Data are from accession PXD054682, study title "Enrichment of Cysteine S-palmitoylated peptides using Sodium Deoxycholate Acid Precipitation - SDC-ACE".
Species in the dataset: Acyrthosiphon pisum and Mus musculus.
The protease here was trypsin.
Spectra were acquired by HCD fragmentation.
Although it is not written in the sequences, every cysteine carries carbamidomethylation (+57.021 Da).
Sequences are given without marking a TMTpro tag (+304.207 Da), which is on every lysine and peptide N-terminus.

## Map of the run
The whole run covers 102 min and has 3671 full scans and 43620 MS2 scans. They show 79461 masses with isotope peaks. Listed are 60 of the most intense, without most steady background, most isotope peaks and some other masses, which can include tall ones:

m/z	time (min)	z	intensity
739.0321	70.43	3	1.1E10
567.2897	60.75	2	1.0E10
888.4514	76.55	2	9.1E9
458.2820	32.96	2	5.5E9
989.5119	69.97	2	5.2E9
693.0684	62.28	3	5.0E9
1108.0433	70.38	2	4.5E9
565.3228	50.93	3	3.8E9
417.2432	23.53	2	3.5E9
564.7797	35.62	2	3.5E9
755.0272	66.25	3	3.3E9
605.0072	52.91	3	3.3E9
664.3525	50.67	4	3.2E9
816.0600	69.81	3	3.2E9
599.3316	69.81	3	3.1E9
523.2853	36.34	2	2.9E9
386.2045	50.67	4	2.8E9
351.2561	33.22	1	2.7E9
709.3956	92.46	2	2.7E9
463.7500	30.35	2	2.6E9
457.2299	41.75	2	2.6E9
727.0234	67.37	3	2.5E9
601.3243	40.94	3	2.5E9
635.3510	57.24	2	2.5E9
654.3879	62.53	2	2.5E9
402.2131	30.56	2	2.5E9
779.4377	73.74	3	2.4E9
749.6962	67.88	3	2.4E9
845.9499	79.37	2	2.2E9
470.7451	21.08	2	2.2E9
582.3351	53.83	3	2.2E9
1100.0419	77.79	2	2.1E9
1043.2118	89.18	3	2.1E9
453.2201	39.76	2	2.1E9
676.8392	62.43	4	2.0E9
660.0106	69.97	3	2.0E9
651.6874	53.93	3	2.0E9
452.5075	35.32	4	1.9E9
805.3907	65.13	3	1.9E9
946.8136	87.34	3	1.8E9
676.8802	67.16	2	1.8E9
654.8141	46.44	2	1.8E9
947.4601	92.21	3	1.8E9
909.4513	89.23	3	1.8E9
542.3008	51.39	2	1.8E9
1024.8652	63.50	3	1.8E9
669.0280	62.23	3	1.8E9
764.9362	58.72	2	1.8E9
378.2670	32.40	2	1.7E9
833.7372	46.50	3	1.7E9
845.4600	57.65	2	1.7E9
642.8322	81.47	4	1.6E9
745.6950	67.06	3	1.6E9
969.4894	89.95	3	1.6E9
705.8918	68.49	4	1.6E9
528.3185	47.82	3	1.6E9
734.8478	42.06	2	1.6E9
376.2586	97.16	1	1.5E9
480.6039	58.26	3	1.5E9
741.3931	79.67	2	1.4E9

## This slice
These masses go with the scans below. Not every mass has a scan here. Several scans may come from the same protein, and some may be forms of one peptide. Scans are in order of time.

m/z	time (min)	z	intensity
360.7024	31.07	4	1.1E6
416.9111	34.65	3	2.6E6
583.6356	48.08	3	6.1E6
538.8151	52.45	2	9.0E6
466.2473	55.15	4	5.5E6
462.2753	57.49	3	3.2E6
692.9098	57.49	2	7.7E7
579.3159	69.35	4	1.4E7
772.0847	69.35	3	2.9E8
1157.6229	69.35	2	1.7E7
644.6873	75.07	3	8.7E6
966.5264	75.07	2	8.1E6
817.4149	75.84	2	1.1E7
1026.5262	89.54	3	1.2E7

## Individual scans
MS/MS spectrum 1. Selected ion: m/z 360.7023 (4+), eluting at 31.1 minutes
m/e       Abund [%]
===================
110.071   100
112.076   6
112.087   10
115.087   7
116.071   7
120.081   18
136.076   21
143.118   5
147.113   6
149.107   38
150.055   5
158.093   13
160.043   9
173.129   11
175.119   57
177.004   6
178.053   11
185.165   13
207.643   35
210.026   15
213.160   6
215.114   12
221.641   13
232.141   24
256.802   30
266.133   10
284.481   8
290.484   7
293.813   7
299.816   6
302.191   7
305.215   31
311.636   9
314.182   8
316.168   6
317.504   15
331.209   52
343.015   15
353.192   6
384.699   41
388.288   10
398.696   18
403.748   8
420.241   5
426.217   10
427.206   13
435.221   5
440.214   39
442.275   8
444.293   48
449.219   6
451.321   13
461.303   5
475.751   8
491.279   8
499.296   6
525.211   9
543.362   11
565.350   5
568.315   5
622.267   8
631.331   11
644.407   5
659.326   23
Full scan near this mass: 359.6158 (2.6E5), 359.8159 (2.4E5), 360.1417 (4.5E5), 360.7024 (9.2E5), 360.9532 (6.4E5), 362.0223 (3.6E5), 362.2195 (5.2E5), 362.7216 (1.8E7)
Assigned peaks: y1 at 175.119 | y2 at 232.141 | y3 at 331.209 | y4 at 444.293 | y5 at 543.362 | y6 at 644.407 | b1 at 442.275 | b1++ at 221.641 | b2 at 499.296 | b3 at 659.326 | b4++ at 398.696 | b4+++ at 266.133 | b5++ at 449.219 | b5+++ at 299.816 | y1-NH3 at 158.093 | y2-NH3 at 215.114 | y3-NH3 at 314.182 | b5-H2O++ at 440.214 | a3 at 631.331 | internal VI-CO at 185.165 | internal VI at 213.160 | immonium H at 110.071 | immonium R-NH3 at 112.087 | cleaved tag at 305.215
Peptide call: HGCHTVIVGR
Confidence in the match: confident, 99%
Source protein: Peroxisomal 2,4-dienoyl-CoA reductase [(3E)-enoyl-CoA-producing] (Decr2, Q9WV68)

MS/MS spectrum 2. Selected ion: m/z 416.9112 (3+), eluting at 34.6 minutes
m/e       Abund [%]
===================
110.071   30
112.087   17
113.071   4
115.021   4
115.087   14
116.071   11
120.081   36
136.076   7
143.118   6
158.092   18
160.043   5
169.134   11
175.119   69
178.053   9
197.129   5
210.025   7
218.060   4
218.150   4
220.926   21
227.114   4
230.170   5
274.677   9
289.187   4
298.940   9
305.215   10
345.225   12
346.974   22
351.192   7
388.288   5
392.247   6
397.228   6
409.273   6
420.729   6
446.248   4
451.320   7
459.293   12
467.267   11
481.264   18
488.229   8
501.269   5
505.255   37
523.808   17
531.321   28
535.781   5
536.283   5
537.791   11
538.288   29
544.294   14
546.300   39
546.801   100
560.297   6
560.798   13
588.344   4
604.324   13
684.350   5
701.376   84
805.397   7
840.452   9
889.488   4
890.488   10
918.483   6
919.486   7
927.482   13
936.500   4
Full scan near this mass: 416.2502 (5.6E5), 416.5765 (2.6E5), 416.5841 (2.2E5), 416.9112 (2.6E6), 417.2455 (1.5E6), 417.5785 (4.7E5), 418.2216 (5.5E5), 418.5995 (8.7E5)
Assigned peaks: y1 at 175.119 | y3 at 345.225 | y4 at 505.255 | y5 at 604.324 | y6 at 701.376 | y6++ at 351.192 | b1 at 392.247 | b2++ at 274.677 | b6++ at 481.264 | y1-NH3 at 158.092 | y4-NH3 at 488.229 | y6-NH3 at 684.350 | y7-NH3 at 840.452 | y7-NH3++ at 420.729 | b2-NH3 at 531.321 | immonium R-NH3 at 112.087 | cleaved tag at 305.215
Peptide call: SRPVCGIR
Confidence in the match: confident, 99%
Source protein: Gephyrin (Gphn, Q8BUV3)

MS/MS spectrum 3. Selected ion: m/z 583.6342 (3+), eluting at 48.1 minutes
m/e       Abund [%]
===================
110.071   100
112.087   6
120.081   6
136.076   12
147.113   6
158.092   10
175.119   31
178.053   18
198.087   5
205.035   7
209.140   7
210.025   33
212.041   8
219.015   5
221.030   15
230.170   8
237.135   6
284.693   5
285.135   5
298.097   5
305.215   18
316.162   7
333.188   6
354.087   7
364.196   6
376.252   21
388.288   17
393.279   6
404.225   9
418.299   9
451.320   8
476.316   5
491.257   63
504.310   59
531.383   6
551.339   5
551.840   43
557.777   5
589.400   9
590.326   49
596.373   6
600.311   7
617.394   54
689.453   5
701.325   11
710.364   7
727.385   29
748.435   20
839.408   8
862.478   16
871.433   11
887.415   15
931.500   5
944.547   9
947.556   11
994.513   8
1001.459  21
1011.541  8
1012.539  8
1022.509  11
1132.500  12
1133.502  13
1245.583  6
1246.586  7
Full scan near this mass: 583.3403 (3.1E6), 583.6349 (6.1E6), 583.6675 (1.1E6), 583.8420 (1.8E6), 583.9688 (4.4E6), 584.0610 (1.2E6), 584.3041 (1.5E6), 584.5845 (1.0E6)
Assigned peaks: y1 at 175.119 | y3 at 333.188 | y4 at 404.225 | y5 at 491.257 | y6 at 590.326 | y7 at 727.385 | y7++ at 364.196 | y8 at 887.415 | y9 at 1001.459 | y10 at 1132.500 | y11 at 1245.583 | b1 at 376.252 | b2 at 504.310 | b3 at 617.394 | b4 at 748.435 | b5 at 862.478 | b6 at 1022.509 | y1-NH3 at 158.092 | y3-NH3 at 316.162 | y7-NH3 at 710.364 | a2 at 476.316 | a3 at 589.400 | a6 at 994.513 | internal HV-CO at 209.140 | internal HV at 237.135 | internal CH at 298.097 | immonium H at 110.071 | immonium R-NH3 at 112.087 | cleaved tag at 305.215 | y10 iso1 at 1133.502 | y11 iso1 at 1246.586
Peptide call: AQLMNCHVSAGTR
Confidence in the match: confident, 99%
Source protein: Nucleus accumbens-associated protein 1 (Nacc1, Q7TSZ8)

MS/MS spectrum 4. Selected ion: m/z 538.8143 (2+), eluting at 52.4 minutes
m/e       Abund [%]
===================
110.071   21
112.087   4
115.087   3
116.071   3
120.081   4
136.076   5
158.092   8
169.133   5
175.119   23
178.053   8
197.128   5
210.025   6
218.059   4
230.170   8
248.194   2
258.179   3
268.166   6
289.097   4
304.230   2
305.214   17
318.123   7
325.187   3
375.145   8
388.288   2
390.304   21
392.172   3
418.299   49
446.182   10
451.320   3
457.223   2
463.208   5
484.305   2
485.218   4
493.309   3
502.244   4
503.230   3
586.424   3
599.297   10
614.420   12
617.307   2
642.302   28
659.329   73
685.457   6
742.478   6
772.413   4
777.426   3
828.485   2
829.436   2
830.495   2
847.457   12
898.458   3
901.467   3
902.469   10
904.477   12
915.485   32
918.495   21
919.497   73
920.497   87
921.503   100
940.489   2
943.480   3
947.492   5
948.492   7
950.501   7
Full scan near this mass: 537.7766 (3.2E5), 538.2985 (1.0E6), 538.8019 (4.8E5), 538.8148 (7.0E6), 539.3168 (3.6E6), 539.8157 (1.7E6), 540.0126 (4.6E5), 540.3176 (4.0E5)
Assigned peaks: y1 at 175.119 | y3 at 392.172 | y4 at 463.208 | y6 at 659.329 | b1 at 418.299 | b3 at 614.420 | b4 at 685.457 | b5 at 742.478 | y1-NH3 at 158.092 | y2-NH3 at 318.123 | y3-NH3 at 375.145 | y4-NH3 at 446.182 | y6-NH3 at 642.302 | a1 at 390.304 | a3 at 586.424 | internal PVA at 268.166 | internal AGC at 289.097 | internal PVAG at 325.187 | internal PVAGC at 485.218 | immonium R-NH3 at 112.087 | cleaved tag at 305.214
Peptide call: IPVAGCR
Confidence in the match: confident, 99%
Source protein: Translation initiation factor IF-2, mitochondrial (Mtif2, Q91YJ5)

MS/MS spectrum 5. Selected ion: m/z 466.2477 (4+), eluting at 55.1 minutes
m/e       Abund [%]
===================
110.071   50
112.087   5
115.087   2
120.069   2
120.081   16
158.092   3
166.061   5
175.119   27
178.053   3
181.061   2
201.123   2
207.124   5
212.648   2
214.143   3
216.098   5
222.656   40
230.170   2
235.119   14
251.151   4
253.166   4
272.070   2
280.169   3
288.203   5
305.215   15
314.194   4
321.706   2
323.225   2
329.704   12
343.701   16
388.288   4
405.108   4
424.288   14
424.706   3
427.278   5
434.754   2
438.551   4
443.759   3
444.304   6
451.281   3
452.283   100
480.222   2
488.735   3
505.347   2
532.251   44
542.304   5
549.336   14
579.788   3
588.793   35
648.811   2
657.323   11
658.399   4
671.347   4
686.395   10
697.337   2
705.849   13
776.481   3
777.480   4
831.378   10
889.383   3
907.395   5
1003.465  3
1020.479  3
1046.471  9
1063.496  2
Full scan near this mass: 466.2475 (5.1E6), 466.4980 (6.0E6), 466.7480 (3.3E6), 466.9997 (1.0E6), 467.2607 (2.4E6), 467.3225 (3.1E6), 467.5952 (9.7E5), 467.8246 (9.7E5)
Assigned peaks: y1 at 175.119 | y3 at 444.304 | y3++ at 222.656 | y4++ at 280.169 | y6++ at 424.706 | y7++ at 488.735 | y8 at 1063.496 | y8++ at 532.251 | y9++ at 588.793 | y10++ at 657.323 | y10+++ at 438.551 | y11++ at 705.849 | b1 at 452.283 | b2 at 549.336 | b3 at 686.395 | b3++ at 343.701 | b5++ at 443.759 | y1-NH3 at 158.092 | y2-NH3 at 314.194 | y3-NH3 at 427.278 | y3-NH3++ at 214.143 | y4-NH3 at 542.304 | y5-NH3 at 671.347 | y6-NH3 at 831.378 | y7-NH3++ at 480.222 | y8-NH3 at 1046.471 | y9-H2O++ at 579.788 | y10-NH3++ at 648.811 | y11-NH3++ at 697.337 | b5-H2O++ at 434.754 | a1 at 424.288 | a3 at 658.399 | internal IS at 201.123 | internal PH-CO at 207.124 | internal SQ at 216.098 | internal PH at 235.119 | internal HI at 251.151 | internal CED at 405.108 | immonium H at 110.071 | immonium R-NH3 at 112.087 | immonium F at 120.081 | cleaved tag at 305.215
Peptide call: FPHISQCEDLRR
Confidence in the match: confident, 99%
Source protein: G protein-coupled receptor kinase 5 (Grk5, Q8VEB1)

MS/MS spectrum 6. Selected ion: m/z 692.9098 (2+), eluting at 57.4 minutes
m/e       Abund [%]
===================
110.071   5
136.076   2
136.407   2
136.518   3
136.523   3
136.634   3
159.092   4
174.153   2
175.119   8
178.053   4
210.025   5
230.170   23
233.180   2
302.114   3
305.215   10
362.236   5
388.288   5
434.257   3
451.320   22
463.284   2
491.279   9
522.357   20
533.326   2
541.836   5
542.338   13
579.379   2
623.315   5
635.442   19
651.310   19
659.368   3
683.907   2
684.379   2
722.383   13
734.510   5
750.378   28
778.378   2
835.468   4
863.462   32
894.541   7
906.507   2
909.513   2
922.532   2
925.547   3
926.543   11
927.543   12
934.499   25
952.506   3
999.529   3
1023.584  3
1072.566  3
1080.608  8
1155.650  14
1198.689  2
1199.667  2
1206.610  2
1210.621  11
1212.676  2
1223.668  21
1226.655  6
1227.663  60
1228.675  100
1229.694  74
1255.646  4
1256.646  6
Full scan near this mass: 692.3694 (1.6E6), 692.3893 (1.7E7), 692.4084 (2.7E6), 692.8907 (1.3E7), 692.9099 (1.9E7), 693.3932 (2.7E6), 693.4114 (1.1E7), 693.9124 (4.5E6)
Assigned peaks: y1 at 451.320 | y2 at 522.357 | y3 at 635.442 | y4 at 734.510 | y5 at 894.541 | y6 at 1023.584 | b1 at 362.236 | b2 at 491.279 | b3 at 651.310 | b4 at 750.378 | b5 at 863.462 | b6 at 934.499 | a2 at 463.284 | a3 at 623.315 | a4 at 722.383 | a5 at 835.468 | a6 at 906.507 | p-H2O++ at 683.907 | cleaved tag at 305.215
Peptide call: GECVLAK
Confidence in the match: confident, 99%
Source protein: Gephyrin (Gphn, Q8BUV3)

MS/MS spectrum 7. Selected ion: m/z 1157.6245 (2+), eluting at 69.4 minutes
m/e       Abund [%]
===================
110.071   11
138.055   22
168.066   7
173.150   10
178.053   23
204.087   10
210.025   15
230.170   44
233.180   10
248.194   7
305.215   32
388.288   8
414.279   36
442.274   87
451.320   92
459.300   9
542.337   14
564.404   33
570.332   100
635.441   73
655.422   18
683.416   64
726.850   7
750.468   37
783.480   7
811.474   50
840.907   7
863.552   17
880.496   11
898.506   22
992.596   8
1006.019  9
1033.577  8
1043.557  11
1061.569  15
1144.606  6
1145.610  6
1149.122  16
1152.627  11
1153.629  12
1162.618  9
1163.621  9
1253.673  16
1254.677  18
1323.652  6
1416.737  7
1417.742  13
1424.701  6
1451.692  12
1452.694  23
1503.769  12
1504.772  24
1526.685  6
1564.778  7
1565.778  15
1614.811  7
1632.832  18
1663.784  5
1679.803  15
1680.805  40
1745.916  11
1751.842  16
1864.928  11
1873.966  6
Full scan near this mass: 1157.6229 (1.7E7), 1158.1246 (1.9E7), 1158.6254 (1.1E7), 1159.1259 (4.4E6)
Assigned peaks: y1 at 451.320 | y2 at 564.404 | y3 at 635.441 | y4 at 750.468 | y5 at 863.552 | y6 at 992.596 | y7 at 1152.627 | y8 at 1253.673 | y9 at 1416.737 | y10 at 1503.769 | b1 at 442.274 | b2 at 570.332 | b3 at 683.416 | b4 at 811.474 | b5 at 898.506 | b6 at 1061.569 | b7 at 1162.618 | b9 at 1451.692 | b10 at 1564.778 | b11 at 1679.803 | y11-NH3 at 1614.811 | b5-H2O at 880.496 | b6-H2O at 1043.557 | b7-H2O at 1144.606 | a1 at 414.279 | a2 at 542.337 | a3 at 655.422 | a4 at 783.480 | a6 at 1033.577 | immonium H at 110.071 | cleaved tag at 305.215 | b7-H2O iso1 at 1145.610 | y7 iso1 at 1153.629 | b7 iso1 at 1163.621 | y8 iso1 at 1254.677
Peptide call: HQIQSYTCEIDALK
Confidence in the match: confident, 99%
Source protein: Desmin (Des, P31001)

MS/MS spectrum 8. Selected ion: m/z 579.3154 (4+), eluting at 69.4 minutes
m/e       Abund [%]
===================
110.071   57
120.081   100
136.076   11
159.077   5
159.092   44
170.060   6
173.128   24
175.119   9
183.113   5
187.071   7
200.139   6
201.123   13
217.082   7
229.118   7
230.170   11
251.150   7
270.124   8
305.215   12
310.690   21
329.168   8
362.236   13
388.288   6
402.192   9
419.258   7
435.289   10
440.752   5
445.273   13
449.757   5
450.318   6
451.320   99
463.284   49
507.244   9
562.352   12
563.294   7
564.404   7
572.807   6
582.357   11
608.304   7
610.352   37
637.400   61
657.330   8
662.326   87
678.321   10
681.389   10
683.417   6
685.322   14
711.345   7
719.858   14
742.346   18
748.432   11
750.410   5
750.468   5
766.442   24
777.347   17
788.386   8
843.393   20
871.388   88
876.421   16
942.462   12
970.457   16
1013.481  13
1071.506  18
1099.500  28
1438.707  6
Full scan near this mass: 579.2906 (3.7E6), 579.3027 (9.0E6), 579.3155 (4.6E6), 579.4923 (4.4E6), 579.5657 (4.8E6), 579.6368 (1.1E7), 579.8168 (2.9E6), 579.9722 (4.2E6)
The same neutral mass as scan 7, at another charge and at about the same time. The peaks in common include scan 7's b3, y1, y2 and y4.
Assigned peaks: y1 at 451.320 | y2 at 564.404 | y4 at 750.468 | b3 at 683.417 | b5++ at 449.757 | b5-H2O++ at 440.752 | b7-H2O++ at 572.807 | immonium H at 110.071 | immonium Y at 136.076 | cleaved tag at 305.215
Peptide call: HQIQSYTCEIDALK
Confidence in the match: probable, 90%
Source protein: Desmin (Des, P31001)

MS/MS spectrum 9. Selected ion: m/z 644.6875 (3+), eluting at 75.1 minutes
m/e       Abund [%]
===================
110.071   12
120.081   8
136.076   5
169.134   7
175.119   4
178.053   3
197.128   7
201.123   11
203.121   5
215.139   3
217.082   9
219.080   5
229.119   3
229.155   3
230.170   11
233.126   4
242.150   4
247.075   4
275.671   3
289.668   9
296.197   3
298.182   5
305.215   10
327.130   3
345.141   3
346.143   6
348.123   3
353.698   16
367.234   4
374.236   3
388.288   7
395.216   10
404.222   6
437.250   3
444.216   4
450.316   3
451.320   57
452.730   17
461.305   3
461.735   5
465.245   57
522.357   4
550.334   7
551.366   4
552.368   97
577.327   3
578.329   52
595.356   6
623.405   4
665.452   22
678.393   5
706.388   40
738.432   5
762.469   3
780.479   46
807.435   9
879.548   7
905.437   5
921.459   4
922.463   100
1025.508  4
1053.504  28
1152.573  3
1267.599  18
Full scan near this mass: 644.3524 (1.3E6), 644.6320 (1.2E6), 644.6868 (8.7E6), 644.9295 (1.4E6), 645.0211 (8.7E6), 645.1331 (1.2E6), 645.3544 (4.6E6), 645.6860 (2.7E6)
Assigned peaks: y1 at 451.320 | y2 at 552.368 | y3 at 665.452 | y4 at 780.479 | y5 at 879.548 | b1 at 465.245 | b2 at 578.329 | b3 at 706.388 | b4 at 807.435 | b5 at 922.463 | b6 at 1053.504 | b7 at 1152.573 | b8 at 1267.599 | y4-H2O at 762.469 | b5-NH3 at 905.437 | a1 at 437.250 | a2 at 550.334 | a3 at 678.393 | a6 at 1025.508 | internal IT-H2O at 197.128 | internal DI-CO at 201.123 | internal IT at 215.139 | internal TD at 217.082 | internal DM-CO at 219.080 | internal DI at 229.119 | internal LQ at 242.150 | internal DM at 247.075 | internal QTD-H2O at 327.130 | internal QTD at 345.141 | internal DMV at 346.143 | internal TDM at 348.123 | cleaved tag at 305.215
Peptide call: CLQTDMVDITK
Confidence in the match: confident, 99%
Source protein: N-acetyltransferase 8F1 (Nat8f1, Q9JIZ0)

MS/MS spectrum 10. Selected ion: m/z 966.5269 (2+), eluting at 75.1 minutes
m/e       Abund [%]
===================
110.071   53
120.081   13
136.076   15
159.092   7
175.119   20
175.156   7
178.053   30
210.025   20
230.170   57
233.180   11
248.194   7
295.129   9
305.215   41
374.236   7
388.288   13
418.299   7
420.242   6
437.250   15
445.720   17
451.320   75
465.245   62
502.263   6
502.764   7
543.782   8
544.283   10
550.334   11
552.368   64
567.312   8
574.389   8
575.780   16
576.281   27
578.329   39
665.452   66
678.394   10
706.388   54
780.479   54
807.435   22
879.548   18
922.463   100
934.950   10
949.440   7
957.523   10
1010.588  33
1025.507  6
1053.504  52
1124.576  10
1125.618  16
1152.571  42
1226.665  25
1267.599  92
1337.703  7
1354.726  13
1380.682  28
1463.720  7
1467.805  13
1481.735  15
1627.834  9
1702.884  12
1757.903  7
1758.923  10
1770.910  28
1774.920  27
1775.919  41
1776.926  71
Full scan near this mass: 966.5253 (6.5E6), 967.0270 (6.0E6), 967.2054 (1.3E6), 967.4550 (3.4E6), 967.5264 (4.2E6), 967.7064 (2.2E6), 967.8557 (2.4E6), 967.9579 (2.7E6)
Same neutral mass as scan 9, at another charge and at about the same time. The peaks in common include that scan's b6, b7, b8, y1, y2, y3, y4 and y5.
Assigned peaks: y1 at 451.320 | y2 at 552.368 | y3 at 665.452 | y4 at 780.479 | y5 at 879.548 | y6 at 1010.588 | y7 at 1125.618 | y8 at 1226.665 | y9 at 1354.726 | y10 at 1467.805 | b1 at 465.245 | b2 at 578.329 | b3 at 706.388 | b4 at 807.435 | b5 at 922.463 | b6 at 1053.504 | b7 at 1152.571 | b8 at 1267.599 | b9 at 1380.682 | b10 at 1481.735 | y9-NH3 at 1337.703 | b10-H2O at 1463.720 | a1 at 437.250 | a2 at 550.334 | a3 at 678.394 | a6 at 1025.507 | a7 at 1124.576 | p-H2O++ at 957.523 | cleaved tag at 305.215
Peptide call: CLQTDMVDITK
Confidence in the match: confident, 99%
Source protein: N-acetyltransferase 8F1 (Nat8f1, Q9JIZ0)

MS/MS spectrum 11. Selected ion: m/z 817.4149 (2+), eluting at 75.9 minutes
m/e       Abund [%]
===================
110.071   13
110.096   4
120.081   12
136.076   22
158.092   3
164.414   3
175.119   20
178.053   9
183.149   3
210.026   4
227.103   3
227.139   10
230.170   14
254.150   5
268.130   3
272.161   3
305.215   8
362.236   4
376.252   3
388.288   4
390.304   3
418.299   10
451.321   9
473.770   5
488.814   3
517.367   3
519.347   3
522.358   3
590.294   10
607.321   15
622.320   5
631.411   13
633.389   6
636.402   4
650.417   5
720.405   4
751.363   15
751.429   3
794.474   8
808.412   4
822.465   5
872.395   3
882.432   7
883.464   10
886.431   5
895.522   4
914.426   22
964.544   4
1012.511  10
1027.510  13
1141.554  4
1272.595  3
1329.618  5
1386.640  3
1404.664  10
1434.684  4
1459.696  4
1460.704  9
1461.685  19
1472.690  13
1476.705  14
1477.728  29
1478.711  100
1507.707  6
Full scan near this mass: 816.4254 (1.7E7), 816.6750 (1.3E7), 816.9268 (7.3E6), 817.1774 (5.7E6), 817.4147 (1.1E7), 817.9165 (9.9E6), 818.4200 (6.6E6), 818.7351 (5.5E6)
Assigned peaks: y1 at 175.119 | y5 at 607.321 | y6 at 720.405 | y7 at 883.464 | y8 at 1012.511 | y9 at 1141.554 | y10 at 1272.595 | b1 at 362.236 | b3 at 622.320 | b4 at 751.363 | b5 at 914.426 | b6 at 1027.510 | y1-NH3 at 158.092 | y5-NH3 at 590.294 | a5 at 886.431 | p-H2O++ at 808.412 | immonium F at 120.081 | immonium Y at 136.076 | cleaved tag at 305.215
Peptide call: GMEEYIPSTFR
Confidence in the match: confident, 99%
Source protein: N-acetyltransferase 8F1 (Nat8f1, Q9JIZ0)

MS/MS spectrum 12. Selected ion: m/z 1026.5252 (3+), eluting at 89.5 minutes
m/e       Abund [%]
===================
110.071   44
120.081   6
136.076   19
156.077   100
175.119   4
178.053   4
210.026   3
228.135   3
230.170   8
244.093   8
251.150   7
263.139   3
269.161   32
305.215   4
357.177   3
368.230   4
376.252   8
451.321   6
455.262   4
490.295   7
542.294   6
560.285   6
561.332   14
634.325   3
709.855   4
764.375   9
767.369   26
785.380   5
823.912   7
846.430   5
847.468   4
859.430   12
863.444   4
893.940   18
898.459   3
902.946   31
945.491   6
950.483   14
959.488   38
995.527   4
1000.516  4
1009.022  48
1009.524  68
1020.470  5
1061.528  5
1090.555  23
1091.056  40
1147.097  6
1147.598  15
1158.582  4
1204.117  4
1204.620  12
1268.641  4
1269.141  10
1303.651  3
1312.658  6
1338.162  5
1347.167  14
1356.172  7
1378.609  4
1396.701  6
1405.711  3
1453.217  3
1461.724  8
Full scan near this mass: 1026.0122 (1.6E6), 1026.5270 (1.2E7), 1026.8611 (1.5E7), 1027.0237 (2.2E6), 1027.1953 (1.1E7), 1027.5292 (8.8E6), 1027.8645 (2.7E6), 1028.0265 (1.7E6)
Assigned peaks: y1 at 156.077 | y2 at 269.161 | y3 at 368.230 | y4 at 455.262 | y4++ at 228.135 | y5 at 542.294 | y7 at 785.380 | y8 at 898.459 | y9 at 1061.528 | b1 at 376.252 | b2 at 490.295 | b3 at 561.332 | b7 at 1020.470 | b10++ at 709.855 | b11++ at 767.369 | b12++ at 823.912 | b13++ at 859.430 | b14++ at 902.946 | b15++ at 959.488 | b16++ at 1009.022 | b17++ at 1090.555 | b18++ at 1147.097 | b19++ at 1204.117 | b20++ at 1268.641 | y2-H2O at 251.150 | b14-H2O++ at 893.940 | b15-H2O++ at 950.483 | b16-NH3++ at 1000.516 | b21-NH3++ at 1303.651 | b22-NH3++ at 1347.167 | b23-NH3++ at 1396.701 | internal NE at 244.093 | internal VY at 263.139 | internal LNE at 357.177 | immonium H at 110.071 | immonium Y at 136.076 | cleaved tag at 305.215 | b16++ iso1 at 1009.524 | b17++ iso1 at 1091.056 | b18++ iso1 at 1147.598 | b19++ iso1 at 1204.620 | b20++ iso1 at 1269.141
Peptide call: ANAPSCDRLEDLASLVYLNESSVLH
Confidence in the match: confident, 99%
Source protein: Unconventional myosin-XVIIIa (Myo18a, Q9JMH9)

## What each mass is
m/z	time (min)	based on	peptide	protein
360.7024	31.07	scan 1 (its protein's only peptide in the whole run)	HGCHTVIVGR	Decr2 (rests on one peptide)
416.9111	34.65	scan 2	SRPVCGIR	Gphn
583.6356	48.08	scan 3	AQLMNCHVSAGTR	Nacc1
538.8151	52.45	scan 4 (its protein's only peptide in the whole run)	IPVAGCR	Mtif2 (rests on one peptide)
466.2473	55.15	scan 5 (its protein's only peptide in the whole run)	FPHISQCEDLRR	Grk5 (rests on one peptide)
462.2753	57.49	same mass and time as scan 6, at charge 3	GECVLAK	Gphn
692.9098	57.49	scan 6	GECVLAK	Gphn
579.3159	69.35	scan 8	HQIQSYTCEIDALK	Des
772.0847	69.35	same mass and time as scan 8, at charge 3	HQIQSYTCEIDALK	Des
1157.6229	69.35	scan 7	HQIQSYTCEIDALK	Des
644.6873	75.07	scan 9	CLQTDMVDITK	Nat8f1
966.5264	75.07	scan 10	CLQTDMVDITK	Nat8f1
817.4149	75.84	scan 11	GMEEYIPSTFR	Nat8f1
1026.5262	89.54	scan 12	ANAPSCDRLEDLASLVYLNESSVLH	Myo18a

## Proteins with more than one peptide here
- Scans 2 and 6: 2 peptides of Gephyrin (Gphn, Q8BUV3). These scans cover residues 129-136 and 500-506 of its 769 residues.
- Scans 9, 10 and 11: 2 peptides of N-acetyltransferase 8F1 (Nat8f1, Q9JIZ0). These scans cover residues 24-34 and 89-99 of its 222 residues.